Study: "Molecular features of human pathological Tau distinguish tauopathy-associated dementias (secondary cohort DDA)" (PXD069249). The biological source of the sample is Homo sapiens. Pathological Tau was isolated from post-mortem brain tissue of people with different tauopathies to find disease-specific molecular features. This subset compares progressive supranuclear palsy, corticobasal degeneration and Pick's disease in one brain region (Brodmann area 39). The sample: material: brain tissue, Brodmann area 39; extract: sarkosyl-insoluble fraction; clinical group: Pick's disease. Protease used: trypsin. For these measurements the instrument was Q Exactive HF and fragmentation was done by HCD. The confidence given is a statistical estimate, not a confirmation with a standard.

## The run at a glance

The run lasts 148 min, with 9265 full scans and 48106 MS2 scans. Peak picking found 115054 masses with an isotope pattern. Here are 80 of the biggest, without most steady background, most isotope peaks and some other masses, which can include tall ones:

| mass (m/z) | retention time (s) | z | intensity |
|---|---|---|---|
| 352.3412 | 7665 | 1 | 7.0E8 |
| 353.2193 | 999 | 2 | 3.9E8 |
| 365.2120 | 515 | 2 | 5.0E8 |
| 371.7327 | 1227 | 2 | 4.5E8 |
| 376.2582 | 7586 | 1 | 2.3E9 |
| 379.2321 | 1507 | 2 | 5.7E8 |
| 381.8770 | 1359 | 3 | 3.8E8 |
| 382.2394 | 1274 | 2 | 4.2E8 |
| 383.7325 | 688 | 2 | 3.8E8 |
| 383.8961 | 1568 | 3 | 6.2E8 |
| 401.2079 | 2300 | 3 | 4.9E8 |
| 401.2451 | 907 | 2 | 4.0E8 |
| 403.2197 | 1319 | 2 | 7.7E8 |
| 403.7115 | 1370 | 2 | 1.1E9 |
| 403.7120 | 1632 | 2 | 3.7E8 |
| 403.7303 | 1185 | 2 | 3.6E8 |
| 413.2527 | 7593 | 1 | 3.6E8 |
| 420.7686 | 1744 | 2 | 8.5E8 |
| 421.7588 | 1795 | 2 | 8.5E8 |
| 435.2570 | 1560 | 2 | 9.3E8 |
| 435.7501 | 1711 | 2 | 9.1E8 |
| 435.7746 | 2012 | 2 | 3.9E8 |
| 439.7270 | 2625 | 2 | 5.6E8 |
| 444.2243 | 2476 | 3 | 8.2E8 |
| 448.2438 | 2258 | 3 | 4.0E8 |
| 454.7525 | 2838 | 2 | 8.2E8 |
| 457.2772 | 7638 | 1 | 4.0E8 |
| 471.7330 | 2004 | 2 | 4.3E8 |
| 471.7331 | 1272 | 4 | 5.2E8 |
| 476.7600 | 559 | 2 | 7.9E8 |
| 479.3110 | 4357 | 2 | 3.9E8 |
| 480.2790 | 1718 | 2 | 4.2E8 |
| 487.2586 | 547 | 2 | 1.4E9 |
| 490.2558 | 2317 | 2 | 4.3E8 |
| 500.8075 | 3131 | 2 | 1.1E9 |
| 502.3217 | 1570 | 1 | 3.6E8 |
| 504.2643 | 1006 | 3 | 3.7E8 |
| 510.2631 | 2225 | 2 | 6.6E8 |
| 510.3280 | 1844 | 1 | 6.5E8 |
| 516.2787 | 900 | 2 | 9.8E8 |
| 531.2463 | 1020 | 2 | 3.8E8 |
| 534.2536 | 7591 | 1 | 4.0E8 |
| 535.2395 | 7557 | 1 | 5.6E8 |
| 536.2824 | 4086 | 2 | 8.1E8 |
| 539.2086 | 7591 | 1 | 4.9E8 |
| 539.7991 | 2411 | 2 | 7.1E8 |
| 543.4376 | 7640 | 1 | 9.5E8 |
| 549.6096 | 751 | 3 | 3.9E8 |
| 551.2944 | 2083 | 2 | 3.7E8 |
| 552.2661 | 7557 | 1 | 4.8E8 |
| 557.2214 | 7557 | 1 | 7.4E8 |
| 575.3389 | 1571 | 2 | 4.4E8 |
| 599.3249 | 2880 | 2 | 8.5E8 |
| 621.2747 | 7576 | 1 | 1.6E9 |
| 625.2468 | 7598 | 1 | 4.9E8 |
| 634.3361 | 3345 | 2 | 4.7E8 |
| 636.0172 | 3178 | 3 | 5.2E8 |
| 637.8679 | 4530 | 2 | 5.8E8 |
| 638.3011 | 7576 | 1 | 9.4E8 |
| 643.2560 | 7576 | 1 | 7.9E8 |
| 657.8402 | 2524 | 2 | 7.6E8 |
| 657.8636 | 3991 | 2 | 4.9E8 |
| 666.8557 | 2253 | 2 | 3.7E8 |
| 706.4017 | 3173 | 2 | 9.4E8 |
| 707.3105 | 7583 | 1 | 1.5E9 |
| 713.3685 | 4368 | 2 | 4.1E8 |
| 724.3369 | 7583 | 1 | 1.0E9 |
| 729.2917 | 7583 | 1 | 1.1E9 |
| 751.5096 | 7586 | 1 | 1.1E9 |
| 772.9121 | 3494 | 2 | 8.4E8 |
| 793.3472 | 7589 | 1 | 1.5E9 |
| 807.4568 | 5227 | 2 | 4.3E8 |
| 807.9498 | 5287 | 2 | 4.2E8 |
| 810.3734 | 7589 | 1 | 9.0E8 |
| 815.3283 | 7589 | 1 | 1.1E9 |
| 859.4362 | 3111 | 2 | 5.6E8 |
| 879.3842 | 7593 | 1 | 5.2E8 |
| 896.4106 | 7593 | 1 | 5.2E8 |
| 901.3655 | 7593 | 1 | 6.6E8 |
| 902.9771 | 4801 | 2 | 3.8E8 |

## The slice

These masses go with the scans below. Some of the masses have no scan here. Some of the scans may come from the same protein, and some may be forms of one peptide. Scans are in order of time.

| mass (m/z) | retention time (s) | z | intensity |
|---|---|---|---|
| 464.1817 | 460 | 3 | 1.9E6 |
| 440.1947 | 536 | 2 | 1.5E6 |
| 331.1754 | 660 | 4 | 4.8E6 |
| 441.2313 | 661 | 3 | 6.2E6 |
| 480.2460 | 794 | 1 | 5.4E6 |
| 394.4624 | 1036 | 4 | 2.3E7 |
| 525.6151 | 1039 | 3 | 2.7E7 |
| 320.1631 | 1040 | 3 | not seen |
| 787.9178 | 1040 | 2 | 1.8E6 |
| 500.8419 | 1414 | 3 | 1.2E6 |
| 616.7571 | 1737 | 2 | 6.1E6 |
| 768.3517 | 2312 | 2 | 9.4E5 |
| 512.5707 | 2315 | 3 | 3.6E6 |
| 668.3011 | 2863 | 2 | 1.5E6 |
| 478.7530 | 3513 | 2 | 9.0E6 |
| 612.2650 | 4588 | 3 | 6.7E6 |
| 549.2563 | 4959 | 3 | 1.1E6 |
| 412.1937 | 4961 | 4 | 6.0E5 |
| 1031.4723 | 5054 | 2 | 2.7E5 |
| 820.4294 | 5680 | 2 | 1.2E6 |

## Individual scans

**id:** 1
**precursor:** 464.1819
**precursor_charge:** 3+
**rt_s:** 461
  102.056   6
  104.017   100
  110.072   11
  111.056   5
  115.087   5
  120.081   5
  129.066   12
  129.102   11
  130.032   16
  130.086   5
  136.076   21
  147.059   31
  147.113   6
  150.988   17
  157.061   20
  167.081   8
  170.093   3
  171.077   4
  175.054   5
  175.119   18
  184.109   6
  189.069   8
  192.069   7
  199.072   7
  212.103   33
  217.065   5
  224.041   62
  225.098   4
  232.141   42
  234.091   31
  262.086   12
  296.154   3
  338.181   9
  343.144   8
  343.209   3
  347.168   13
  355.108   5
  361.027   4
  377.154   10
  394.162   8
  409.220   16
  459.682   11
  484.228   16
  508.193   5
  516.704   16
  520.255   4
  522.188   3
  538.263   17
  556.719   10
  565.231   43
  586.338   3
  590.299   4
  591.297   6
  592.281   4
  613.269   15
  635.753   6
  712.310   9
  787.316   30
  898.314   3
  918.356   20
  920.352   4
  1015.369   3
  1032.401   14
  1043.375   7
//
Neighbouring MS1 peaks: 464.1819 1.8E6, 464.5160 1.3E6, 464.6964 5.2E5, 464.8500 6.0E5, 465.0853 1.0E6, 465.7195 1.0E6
Peak assignments:
175.119 → y1 +R
232.141 → y2 +G
347.168 → y3 +D
484.228 → y4 +H
613.269 → y5 +E
787.316 → y6 +C(pam)
394.162 → y6(2+)
918.356 → y7 +M
459.682 → y7(2+)
1032.401 → y8 +N
516.704 → y8(2+)
565.231 → y9(2+) +P
377.154 → y9(3+)
262.086 → b2 +C(pam)S
1015.369 → y8-17
508.193 → y8-17(2+)
556.719 → y9-17(2+)
147.059 → a1
234.091 → a2
184.109 → int. PN-28
212.103 → int. PN
343.144 → int. PNM
102.056 → imm E
110.072 → imm H
Best candidate: C(pam)SPNMC(pam)EHDGR - almost certain
Source protein: Contactin-associated protein 1 (CNTNAP1, P78357)

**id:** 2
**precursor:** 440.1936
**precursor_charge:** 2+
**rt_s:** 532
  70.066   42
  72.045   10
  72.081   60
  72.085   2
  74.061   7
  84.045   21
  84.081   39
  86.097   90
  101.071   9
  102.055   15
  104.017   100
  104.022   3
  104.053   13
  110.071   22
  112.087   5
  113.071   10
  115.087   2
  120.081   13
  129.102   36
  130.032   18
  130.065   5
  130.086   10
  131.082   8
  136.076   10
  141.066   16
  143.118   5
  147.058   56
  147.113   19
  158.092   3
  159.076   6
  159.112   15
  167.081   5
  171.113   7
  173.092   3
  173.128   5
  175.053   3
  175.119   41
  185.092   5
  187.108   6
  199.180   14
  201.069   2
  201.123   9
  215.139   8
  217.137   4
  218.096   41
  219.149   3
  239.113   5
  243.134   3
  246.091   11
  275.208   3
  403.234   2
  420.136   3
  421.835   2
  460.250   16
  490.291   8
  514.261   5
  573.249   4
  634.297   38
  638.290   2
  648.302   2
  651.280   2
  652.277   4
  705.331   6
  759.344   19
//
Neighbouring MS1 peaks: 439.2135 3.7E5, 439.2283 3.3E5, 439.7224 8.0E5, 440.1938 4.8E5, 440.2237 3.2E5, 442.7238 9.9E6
Peak assignments:
175.119 → y1 +R
403.234 → y3 +LD
460.250 → y4 +G
634.297 → y5 +C(pam)
705.331 → y6 +A
246.091 → b2 +C(pam)A
420.136 → b3 +C(pam)
158.092 → y1-17
147.058 → a1
218.096 → a2
86.097 → imm L/I
112.087 → imm R-17
Best candidate: C(pam)AC(pam)GLDR - almost certain
Source protein: Contactin-associated protein 1 (CNTNAP1, P78357)

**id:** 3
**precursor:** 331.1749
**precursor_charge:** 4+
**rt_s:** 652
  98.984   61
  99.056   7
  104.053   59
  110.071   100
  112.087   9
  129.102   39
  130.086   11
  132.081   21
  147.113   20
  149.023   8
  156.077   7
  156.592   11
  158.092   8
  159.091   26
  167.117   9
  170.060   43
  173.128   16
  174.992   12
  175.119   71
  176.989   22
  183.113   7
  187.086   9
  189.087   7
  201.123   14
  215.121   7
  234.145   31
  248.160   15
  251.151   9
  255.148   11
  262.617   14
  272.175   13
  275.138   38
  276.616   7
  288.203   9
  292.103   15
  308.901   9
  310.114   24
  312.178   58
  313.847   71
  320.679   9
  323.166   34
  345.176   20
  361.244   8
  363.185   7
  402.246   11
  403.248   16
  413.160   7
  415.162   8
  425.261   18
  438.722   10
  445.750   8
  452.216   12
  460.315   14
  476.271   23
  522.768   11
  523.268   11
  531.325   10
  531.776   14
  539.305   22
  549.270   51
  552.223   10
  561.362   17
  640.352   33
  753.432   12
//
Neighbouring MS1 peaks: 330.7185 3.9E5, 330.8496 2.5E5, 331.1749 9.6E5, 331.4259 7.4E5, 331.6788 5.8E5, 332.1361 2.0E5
Peak assignments:
175.119 → y1 +R
312.178 → y2 +H
156.592 → y2(2+)
425.261 → y3 +L
539.305 → y4 +N
640.352 → y5 +T
320.679 → y5(2+)
753.432 → y6 +L
445.750 → y7(2+) +H
531.776 → y9(2+) +GD
158.092 → y1-17
522.768 → y9-18(2+)
415.162 → b4-17
552.223 → b5-17
276.616 → b5-17(2+)
310.114 → int. GDH
104.053 → imm M
110.071 → imm H
112.087 → imm R-17
523.268 → y9-18(2+)+i
Best candidate: KMGDHLTNLHR - almost certain
Source protein: Ferritin light chain (FTL, P02792)

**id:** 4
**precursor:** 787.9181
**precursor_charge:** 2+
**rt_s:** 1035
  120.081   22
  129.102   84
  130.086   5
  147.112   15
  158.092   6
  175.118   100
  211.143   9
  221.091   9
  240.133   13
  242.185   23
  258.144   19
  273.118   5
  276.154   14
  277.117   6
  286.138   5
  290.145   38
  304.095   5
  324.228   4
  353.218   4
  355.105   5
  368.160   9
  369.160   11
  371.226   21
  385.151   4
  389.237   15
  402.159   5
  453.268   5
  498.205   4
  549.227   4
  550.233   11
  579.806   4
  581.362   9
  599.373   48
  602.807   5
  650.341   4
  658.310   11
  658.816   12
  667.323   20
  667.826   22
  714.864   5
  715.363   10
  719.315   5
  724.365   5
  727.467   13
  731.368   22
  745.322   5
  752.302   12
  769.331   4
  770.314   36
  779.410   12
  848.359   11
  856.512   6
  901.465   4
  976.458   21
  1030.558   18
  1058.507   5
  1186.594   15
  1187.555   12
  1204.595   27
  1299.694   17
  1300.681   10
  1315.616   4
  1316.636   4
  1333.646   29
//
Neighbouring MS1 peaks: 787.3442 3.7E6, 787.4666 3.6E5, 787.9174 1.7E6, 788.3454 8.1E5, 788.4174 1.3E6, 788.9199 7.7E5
Peak assignments:
147.112 → y1 +K
276.154 → y2 +E
389.237 → y3 +L
599.373 → y5 +PL
727.467 → y6 +K
856.512 → y7 +E
1030.558 → y8 +C(pam)
1204.595 → y9 +C(pam)
602.807 → y9(2+)
1333.646 → y10 +E
667.323 → y10(2+)
731.368 → y11(2+) +K
242.185 → b2 +LK
371.226 → b3 +E
719.315 → b5 +C(pam)C(pam)
848.359 → b6 +E
976.458 → b7 +K
1186.594 → b9 +PL
1299.694 → b10 +L
650.341 → b10(2+)
714.864 → b11(2+) +E
129.102 → y1-18
130.086 → y1-17
258.144 → y2-18
581.362 → y5-18
1315.616 → y10-18
1316.636 → y10-17
658.310 → y10-18(2+)
658.816 → y10-17(2+)
353.218 → b3-18
779.410 → precursor-17(2+)
211.143 → int. PL
304.095 → int. EC(pam)
324.228 → int. PLL
453.268 → int. PLLE
667.826 → y10(2+)+i
Best candidate: LKEC(pam)C(pam)EKPLLEK - almost certain
Source protein: Albumin (ALB, P02768)

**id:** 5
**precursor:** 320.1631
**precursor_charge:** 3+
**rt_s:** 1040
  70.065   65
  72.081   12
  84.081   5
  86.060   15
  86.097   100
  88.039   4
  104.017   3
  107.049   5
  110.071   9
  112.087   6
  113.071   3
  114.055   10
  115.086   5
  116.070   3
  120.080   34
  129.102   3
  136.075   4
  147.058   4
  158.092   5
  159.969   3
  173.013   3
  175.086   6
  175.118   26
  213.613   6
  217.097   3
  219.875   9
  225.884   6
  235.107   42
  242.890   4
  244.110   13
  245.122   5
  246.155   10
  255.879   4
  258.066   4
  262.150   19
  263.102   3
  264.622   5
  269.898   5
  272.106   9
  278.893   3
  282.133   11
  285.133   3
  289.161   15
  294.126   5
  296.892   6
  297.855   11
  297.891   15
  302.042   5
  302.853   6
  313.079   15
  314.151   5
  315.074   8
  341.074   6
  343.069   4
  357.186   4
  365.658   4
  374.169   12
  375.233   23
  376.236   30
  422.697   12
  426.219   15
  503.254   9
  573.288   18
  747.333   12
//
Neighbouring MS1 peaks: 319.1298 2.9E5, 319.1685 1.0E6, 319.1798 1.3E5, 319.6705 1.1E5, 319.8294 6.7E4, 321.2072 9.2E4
Peak assignments:
175.118 → y1 +R
289.161 → y3 +GG
426.219 → y4 +H
213.613 → y4(2+)
573.288 → y5 +F
747.333 → y6 +C(pam)
374.169 → y6(2+)
422.697 → y7(2+) +P
282.133 → y7(3+)
158.092 → y1-17
365.658 → y6-17(2+)
314.151 → precursor-17(3+)
244.110 → int. PC(pam)-28
272.106 → int. PC(pam)
285.133 → int. FH
70.065 → imm P
86.097 → imm L/I
110.071 → imm H
112.087 → imm R-17
120.080 → imm F
Best candidate: LPC(pam)FHGGR isolated at M+1 - almost certain
Source protein: Contactin-associated protein 1 (CNTNAP1, P78357)

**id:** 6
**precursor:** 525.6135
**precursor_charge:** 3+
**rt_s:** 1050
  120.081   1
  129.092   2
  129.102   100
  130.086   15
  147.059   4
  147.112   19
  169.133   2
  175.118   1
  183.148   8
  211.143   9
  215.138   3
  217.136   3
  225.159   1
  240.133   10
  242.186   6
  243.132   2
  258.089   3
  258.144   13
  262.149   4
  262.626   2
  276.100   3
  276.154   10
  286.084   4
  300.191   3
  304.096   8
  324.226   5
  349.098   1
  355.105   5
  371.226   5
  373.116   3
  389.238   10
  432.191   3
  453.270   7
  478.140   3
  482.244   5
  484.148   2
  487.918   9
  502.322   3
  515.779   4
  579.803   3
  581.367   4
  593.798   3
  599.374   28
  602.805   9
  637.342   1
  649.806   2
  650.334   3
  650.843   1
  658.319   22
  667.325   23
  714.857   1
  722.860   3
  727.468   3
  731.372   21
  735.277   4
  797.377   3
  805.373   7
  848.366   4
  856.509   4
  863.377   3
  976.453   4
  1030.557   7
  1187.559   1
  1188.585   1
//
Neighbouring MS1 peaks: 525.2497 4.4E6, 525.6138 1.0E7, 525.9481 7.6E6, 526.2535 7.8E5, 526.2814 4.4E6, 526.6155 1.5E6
The same neutral mass as scan 4, at another charge and at about the same time. The peaks in common include that scan's y3, y5, y6, y7, y8, y9(2+), y10(2+) and y11(2+).
Peak assignments:
147.112 → y1 +K
276.154 → y2 +E
389.238 → y3 +L
502.322 → y4 +L
599.374 → y5 +P
300.191 → y5(2+)
727.468 → y6 +K
856.509 → y7 +E
1030.557 → y8 +C(pam)
515.779 → y8(2+)
602.805 → y9(2+) +C(pam)
667.325 → y10(2+) +E
731.372 → y11(2+) +K
487.918 → y11(3+)
242.186 → b2 +LK
371.226 → b3 +E
848.366 → b6 +C(pam)C(pam)E
976.453 → b7 +K
593.798 → b9(2+) +PL
650.334 → b10(2+) +L
714.857 → b11(2+) +E
129.102 → y1-18
130.086 → y1-17
258.144 → y2-18
581.367 → y5-18
658.319 → y10-18(2+)
722.860 → y11-17(2+)
225.159 → b2-17
183.148 → int. PL-28
211.143 → int. PL
215.138 → int. LE-28
243.132 → int. LE
276.100 → int. EC(pam)-28
286.084 → int. EC(pam)-18
304.096 → int. EC(pam)
324.226 → int. PLL
349.098 → int. C(pam)C(pam)
432.191 → int. KEC(pam)
453.270 → int. PLLE
478.140 → int. EC(pam)C(pam)
Best candidate: LKEC(pam)C(pam)EKPLLEK - almost certain
Source protein: Albumin (ALB, P02768)

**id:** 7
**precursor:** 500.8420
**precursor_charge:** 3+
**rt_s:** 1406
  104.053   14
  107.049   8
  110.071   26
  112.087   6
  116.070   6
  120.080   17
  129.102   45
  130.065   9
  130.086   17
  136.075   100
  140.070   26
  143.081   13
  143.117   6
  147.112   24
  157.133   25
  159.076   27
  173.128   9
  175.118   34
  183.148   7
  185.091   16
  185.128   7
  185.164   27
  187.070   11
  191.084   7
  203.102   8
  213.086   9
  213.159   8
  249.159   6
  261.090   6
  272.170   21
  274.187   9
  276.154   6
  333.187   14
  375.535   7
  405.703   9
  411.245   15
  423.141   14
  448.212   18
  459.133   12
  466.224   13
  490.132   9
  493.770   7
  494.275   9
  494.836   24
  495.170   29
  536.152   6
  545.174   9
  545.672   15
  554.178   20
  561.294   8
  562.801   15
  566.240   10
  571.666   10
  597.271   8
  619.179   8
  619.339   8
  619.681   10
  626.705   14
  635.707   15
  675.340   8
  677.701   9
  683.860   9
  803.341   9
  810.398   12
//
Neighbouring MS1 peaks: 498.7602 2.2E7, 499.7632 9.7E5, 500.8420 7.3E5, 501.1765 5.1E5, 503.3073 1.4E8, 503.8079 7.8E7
Peak assignments:
147.112 → y1 +K
566.240 → y4 +C(pam)C(pam)A
554.178 → y9(2+)
635.707 → y10(2+) +Y
129.102 → y1-18
130.086 → y1-17
545.174 → y9-18(2+)
545.672 → y9-17(2+)
626.705 → y10-18(2+)
213.086 → b2-18
203.102 → a2
494.836 → precursor-18(3+)
495.170 → precursor-17(3+)
104.053 → imm M
136.075 → imm Y
Best candidate: ETYGEMADC(pam)C(pam)AK with a calcium ion in place of two protons (+37.947 Da); the site is not settled - about even
Source protein: Albumin (ALB, P02768), if the peptide is right

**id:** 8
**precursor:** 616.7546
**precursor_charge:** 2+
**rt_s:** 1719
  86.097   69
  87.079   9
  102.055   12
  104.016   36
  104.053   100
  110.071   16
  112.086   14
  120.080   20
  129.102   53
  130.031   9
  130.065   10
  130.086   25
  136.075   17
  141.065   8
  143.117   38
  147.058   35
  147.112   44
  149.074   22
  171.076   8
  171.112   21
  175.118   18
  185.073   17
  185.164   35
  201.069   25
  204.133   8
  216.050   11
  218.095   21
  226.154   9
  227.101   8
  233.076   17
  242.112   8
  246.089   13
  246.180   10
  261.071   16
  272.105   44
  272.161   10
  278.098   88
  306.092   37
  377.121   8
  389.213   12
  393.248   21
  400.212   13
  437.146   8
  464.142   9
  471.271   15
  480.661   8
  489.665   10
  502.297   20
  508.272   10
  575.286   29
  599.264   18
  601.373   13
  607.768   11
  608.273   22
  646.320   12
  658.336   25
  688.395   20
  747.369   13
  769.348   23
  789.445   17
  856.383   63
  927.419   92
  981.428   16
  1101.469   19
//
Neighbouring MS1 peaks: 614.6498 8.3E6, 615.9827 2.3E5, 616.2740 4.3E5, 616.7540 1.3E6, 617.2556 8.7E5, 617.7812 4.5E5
Peak assignments:
147.112 → y1 +K
246.180 → y2 +V
393.248 → y3 +F
508.272 → y4 +D
769.348 → y6 +SC(pam)
856.383 → y7 +S
927.419 → y8 +A
1101.469 → y9 +C(pam)
306.092 → b2 +MC(pam)
129.102 → y1-18
130.086 → y1-17
278.098 → a2
437.146 → int. C(pam)DF
464.142 → int. SSC(pam)D
104.053 → imm M
120.080 → imm F
Best candidate: MC(pam)ASSC(pam)DFVK - highly likely
Source protein: Lymphocyte antigen 6H (LY6H, O94772)

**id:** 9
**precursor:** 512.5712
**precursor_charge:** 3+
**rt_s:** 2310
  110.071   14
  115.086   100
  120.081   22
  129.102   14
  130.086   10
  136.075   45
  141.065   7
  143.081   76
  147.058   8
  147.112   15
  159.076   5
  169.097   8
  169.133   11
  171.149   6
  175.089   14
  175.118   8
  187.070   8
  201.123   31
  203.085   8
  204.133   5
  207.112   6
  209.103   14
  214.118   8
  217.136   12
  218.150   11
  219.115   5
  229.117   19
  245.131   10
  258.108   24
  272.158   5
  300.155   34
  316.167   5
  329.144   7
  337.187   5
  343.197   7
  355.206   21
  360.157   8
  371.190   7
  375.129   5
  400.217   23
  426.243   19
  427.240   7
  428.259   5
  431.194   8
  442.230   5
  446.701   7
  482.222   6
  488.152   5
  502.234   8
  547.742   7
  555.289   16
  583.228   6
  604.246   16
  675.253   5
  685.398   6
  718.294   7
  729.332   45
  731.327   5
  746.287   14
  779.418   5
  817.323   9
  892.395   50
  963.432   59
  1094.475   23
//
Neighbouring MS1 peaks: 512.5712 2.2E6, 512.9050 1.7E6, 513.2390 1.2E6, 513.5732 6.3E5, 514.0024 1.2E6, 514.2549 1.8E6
Peak assignments:
147.112 → y1 +K
218.150 → y2 +A
355.206 → y3 +H
426.243 → y4 +A
555.289 → y5 +E
729.332 → y6 +C(pam)
892.395 → y7 +Y
446.701 → y7(2+)
963.432 → y8 +A
482.222 → y8(2+)
1094.475 → y9 +M
547.742 → y9(2+)
143.081 → b2 +AA
214.118 → b3 +A
329.144 → b4 +D
442.230 → b5 +L
129.102 → y1-18
130.086 → y1-17
201.123 → y2-17
115.086 → a2
159.076 → int. AD-28
175.089 → int. MA-28
187.070 → int. AD
203.085 → int. MA
209.103 → int. AH
217.136 → int. LM-28
229.117 → int. DL
245.131 → int. LM
258.108 → int. AAD
300.155 → int. ADL
316.167 → int. LMA
360.157 → int. DLM
371.190 → int. AADL
375.129 → int. C(pam)EA
431.194 → int. ADLM
110.071 → imm H
136.075 → imm Y
Best candidate: AAADLMAYC(pam)EAHAK - almost certain
Source protein: Guanine nucleotide-binding protein G(I)/G(S)/G(O) subunit gamma-2 (GNG2, P59768)

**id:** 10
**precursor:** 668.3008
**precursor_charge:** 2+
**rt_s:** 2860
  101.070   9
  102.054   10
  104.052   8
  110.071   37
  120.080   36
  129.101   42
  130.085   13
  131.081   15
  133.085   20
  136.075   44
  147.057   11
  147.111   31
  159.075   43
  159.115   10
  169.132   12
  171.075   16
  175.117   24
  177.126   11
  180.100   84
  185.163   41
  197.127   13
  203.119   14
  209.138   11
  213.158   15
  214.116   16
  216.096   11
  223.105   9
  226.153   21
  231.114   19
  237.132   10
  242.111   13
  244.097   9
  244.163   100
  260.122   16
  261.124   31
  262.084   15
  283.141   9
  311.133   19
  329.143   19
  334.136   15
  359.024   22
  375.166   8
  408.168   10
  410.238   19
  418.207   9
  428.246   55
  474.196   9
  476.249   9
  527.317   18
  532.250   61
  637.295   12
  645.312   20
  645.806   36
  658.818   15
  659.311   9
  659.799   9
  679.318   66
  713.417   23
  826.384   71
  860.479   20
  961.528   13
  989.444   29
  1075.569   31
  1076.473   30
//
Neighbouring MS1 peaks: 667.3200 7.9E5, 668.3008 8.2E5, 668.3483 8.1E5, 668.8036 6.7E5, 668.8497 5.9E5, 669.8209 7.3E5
Peak assignments:
147.111 → y1 +K
244.163 → y2 +P
418.207 → y3 +C(pam)
532.250 → y5 +GG
679.318 → y6 +F
826.384 → y7 +F
989.444 → y8 +Y
1076.473 → y9 +S
159.075 → b2 +TG
260.122 → b3 +T
129.101 → y1-18
130.085 → y1-17
226.153 → y2-18
242.111 → b3-18
329.143 → b4-18
131.081 → a2
283.141 → int. YF-28
311.133 → int. YF
120.080 → imm F
136.075 → imm Y
Best candidate: TGTSYFFGGC(pam)PK - highly likely
Source protein: Contactin-associated protein 1 (CNTNAP1, P78357)

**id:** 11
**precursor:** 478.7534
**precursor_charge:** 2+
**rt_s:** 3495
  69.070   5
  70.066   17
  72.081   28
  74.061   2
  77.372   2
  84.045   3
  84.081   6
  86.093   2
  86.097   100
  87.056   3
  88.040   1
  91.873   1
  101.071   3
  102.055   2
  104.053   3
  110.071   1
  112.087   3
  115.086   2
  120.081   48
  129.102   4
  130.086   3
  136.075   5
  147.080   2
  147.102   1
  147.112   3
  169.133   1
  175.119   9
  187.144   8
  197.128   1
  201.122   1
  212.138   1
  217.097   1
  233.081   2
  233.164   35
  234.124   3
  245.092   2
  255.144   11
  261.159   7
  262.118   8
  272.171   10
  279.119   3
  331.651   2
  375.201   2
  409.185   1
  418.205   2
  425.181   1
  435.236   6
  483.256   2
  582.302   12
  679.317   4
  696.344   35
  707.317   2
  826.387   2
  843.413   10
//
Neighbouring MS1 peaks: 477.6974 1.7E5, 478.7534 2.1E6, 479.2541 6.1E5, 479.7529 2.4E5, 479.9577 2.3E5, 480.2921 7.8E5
Peak assignments:
175.119 → y1 +R
272.171 → y2 +P
435.236 → y3 +Y
582.302 → y4 +F
696.344 → y5 +N
843.413 → y6 +F
261.159 → b2 +IF
375.201 → b3 +N
255.144 → y2-17
418.205 → y3-17
679.317 → y5-17
826.387 → y6-17
233.164 → a2
234.124 → int. FN-28
262.118 → int. FN
409.185 → int. FNF
425.181 → int. NFY
70.066 → imm P
86.097 → imm L/I
87.056 → imm N
112.087 → imm R-17
120.081 → imm F
136.075 → imm Y
Best candidate: IFNFYPR - almost certain
Source protein: Dihydropyrimidinase-related protein 4 (DPYSL4, O14531)

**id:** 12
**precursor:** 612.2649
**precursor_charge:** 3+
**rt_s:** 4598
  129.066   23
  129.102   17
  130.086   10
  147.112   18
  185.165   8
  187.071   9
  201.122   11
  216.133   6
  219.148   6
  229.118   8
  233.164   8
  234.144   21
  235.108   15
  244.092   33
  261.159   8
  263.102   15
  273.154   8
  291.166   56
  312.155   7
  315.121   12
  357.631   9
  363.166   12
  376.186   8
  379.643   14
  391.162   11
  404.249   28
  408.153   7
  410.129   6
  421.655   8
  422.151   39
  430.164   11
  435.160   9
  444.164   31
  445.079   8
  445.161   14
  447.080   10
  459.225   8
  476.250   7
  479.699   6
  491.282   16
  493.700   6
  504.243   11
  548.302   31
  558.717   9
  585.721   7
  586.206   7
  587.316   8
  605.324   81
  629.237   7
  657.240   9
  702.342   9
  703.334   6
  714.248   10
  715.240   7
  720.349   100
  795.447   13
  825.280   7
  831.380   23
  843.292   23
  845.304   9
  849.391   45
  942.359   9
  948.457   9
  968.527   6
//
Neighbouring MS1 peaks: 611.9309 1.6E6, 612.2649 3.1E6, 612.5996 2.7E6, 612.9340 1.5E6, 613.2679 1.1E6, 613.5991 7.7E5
Peak assignments:
831.380 → y7
129.066 → b2 +GA
Best candidate: GAPSQDDESGGIEDSPDR isolated at M+3 - about even or FYWMEHDGGSFLMSK - less likely
Source protein: Band 4.1-like protein 1 (EPB41L1, Q9H4G0), if the peptide is right

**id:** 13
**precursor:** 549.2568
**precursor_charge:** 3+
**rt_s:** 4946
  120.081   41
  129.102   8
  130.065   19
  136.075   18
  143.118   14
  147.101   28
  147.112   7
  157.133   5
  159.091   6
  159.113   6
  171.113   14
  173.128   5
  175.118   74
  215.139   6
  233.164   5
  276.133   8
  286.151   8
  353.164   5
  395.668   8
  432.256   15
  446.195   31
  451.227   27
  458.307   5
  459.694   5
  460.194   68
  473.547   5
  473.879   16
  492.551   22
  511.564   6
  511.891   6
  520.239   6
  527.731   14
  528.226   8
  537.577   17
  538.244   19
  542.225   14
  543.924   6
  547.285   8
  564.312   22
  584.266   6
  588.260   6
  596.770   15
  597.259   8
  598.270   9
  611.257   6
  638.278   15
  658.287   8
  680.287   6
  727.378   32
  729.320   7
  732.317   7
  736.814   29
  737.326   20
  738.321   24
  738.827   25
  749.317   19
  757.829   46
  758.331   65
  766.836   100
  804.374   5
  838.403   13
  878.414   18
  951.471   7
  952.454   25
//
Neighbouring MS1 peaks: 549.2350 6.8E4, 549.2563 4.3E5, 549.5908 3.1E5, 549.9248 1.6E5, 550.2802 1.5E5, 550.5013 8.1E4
Peak assignments:
175.118 → y1 +R
451.227 → y3 +FE
564.312 → y4 +L
727.378 → y5 +Y
596.770 → y10(2+)
473.547 → y12(3+) +PE
738.321 → y13(2+) +G
492.551 → y13(3+)
766.836 → y14(2+) +G
171.113 → b2 +LG
286.151 → y2-18
547.285 → y4-17
588.260 → y10-17(2+)
729.320 → y13-18(2+)
757.829 → y14-18(2+)
758.331 → y14-17(2+)
143.118 → a2
120.081 → imm F
136.075 → imm Y
738.827 → y13(2+)+i
Best candidate: LGGPEAGLGEYLFER plus a calcium ion in place of two protons (+37.947 Da), site not determined - highly likely
Source protein: Ferritin light chain (FTL, P02792)

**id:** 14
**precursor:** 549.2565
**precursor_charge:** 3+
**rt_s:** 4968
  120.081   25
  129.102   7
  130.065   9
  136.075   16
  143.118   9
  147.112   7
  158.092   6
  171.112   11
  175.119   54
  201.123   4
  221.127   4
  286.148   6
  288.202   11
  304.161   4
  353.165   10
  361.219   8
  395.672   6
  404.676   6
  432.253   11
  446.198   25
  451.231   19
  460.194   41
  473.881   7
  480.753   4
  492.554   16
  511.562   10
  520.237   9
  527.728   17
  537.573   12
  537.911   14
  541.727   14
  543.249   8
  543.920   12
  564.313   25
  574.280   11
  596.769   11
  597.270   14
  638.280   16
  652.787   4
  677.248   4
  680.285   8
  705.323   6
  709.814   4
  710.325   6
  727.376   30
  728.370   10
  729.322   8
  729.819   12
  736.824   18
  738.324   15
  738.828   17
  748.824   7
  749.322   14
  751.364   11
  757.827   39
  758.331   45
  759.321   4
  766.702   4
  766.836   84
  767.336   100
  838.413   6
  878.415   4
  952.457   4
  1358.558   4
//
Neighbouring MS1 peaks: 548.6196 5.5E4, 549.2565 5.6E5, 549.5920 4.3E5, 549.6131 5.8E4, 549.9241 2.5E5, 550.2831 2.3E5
Same precursor as scan 13 and at about the same time. A modification may sit on another residue here, which would move the fragments between the two sites. The peaks in common include scan 13's b2, y1, y3, y4, y5, y13(2+), y13(3+) and y14(2+).
Peak assignments:
175.119 → y1 +R
304.161 → y2 +E
451.231 → y3 +F
564.313 → y4 +L
727.376 → y5 +Y
709.814 → y12(2+)
738.324 → y13(2+) +G
492.554 → y13(3+)
766.836 → y14(2+) +G
511.562 → y14(3+)
171.112 → b2 +LG
158.092 → y1-17
286.148 → y2-18
838.413 → y6-18
729.322 → y13-18(2+)
729.819 → y13-17(2+)
757.827 → y14-18(2+)
758.331 → y14-17(2+)
143.118 → a2
543.249 → precursor-18(3+)
120.081 → imm F
136.075 → imm Y
738.828 → y13(2+)+i
767.336 → y14(2+)+i
Best candidate: LGGPEAGLGEYLFER with a calcium ion in place of two protons (+37.947 Da); the site is not settled - highly likely
Source protein: Ferritin light chain (FTL, P02792)

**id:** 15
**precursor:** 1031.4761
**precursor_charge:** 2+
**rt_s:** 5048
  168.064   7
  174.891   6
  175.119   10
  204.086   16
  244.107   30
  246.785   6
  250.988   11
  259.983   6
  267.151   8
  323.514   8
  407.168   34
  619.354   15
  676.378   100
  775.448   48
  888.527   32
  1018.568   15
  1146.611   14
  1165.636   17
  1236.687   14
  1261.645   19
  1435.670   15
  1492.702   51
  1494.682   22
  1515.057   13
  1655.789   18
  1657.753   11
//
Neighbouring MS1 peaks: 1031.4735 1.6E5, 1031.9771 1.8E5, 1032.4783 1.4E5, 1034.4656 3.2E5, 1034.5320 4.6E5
Peak assignments:
175.119 → y1 +R
619.354 → y5
676.378 → y6 +G
775.448 → y7 +V
888.527 → y8 +L
1146.611 → y10 +EE
1261.645 → y11 +D
1435.670 → y12 +C(pam)
1492.702 → y13 +G
1655.789 → y14 +Y
244.107 → b2 +WG
407.168 → b3 +Y
Best candidate: WGYYGC(pam)DEELVGPLYAR - almost certain
Source protein: Contactin-associated protein 1 (CNTNAP1, P78357)

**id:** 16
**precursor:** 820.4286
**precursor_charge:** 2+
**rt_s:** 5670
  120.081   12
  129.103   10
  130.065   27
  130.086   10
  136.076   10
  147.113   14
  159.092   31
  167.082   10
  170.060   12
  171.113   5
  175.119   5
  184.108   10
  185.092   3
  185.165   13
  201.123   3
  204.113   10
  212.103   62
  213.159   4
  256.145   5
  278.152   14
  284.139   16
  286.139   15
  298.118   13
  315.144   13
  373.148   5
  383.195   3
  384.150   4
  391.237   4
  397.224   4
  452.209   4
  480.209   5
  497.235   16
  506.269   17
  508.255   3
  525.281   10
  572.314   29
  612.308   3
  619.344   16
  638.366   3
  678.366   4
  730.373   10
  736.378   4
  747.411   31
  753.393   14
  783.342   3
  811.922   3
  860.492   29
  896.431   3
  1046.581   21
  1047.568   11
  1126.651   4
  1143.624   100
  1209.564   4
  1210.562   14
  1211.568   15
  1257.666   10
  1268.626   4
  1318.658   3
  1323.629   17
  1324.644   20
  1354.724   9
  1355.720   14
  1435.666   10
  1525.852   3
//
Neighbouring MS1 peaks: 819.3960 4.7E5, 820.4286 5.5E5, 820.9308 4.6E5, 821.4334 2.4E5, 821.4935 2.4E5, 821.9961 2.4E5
Peak assignments:
147.113 → y1 +K
278.152 → y2 +M
391.237 → y3 +L
506.269 → y4 +D
619.344 → y5 +I
747.411 → y6 +Q
860.492 → y7 +L
1046.581 → y8 +W
1143.624 → y9 +P
572.314 → y9(2+)
1257.666 → y10 +N
1354.724 → y11 +P
171.113 → b2 +IG
286.139 → b3 +D
383.195 → b4 +P
497.235 → b5 +N
129.103 → y1-18
130.086 → y1-17
730.373 → y6-17
480.209 → b5-17
811.922 → precursor-17(2+)
184.108 → int. PN-28
212.103 → int. PN
256.145 → int. PW-28
284.139 → int. PW
384.150 → int. GDPN
397.224 → int. PWL
525.281 → int. PWLQ
638.366 → int. PWLQI
736.378 → int. PNPWLQ
753.393 → int. PWLQID
159.092 → imm W
1355.720 → y11+i
Best candidate: IGDPNPWLQIDLMK - almost certain
Source protein: Contactin-associated protein 1 (CNTNAP1, P78357)

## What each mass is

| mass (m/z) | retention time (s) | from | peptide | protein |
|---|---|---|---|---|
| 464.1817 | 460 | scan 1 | C(pam)SPNMC(pam)EHDGR | CNTNAP1 |
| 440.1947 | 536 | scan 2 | C(pam)AC(pam)GLDR | CNTNAP1 |
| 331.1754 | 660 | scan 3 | KMGDHLTNLHR | FTL |
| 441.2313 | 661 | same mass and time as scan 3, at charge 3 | KMGDHLTNLHR | FTL |
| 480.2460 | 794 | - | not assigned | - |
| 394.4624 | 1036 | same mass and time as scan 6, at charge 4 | LKEC(pam)C(pam)EKPLLEK | ALB |
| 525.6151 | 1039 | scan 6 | LKEC(pam)C(pam)EKPLLEK | ALB |
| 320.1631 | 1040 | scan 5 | LPC(pam)FHGGR isolated at M+1 | CNTNAP1 |
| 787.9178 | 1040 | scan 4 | LKEC(pam)C(pam)EKPLLEK | ALB |
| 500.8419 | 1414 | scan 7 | ETYGEMADC(pam)C(pam)AK and a calcium ion in place of two protons (+37.947 Da), position not fixed by the fragments (only a guess) | ALB, if the peptide is right |
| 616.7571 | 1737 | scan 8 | MC(pam)ASSC(pam)DFVK | LY6H |
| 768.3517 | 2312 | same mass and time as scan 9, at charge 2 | AAADLMAYC(pam)EAHAK | GNG2 |
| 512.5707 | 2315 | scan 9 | AAADLMAYC(pam)EAHAK | GNG2 |
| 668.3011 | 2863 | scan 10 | TGTSYFFGGC(pam)PK | CNTNAP1 |
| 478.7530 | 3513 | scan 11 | IFNFYPR | DPYSL4 |
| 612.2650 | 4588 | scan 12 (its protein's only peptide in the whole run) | GAPSQDDESGGIEDSPDR isolated at M+3 (only a guess) | EPB41L1, if the peptide is right (rests on one peptide) |
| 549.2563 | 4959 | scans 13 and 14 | LGGPEAGLGEYLFER and a calcium ion in place of two protons (+37.947 Da), position not fixed by the fragments | FTL |
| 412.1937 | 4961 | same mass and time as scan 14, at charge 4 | LGGPEAGLGEYLFER, carrying a calcium ion in place of two protons (+37.947 Da) at an undetermined site | FTL |
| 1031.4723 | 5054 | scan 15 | WGYYGC(pam)DEELVGPLYAR | CNTNAP1 |
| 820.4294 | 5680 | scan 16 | IGDPNPWLQIDLMK | CNTNAP1 |

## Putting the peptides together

- Scans 1, 2, 5, 10, 15 and 16: 6 peptides of Contactin-associated protein 1 (CNTNAP1, P78357). These scans cover residues 20-36, 65-78, 478-489, 544-554, 715-721 and 966-973 of its 1384 residues.
- Scans 3, 13 and 14: 2 peptides of Ferritin light chain (FTL, P02792). These scans cover residues 144-169 of its 175 residues.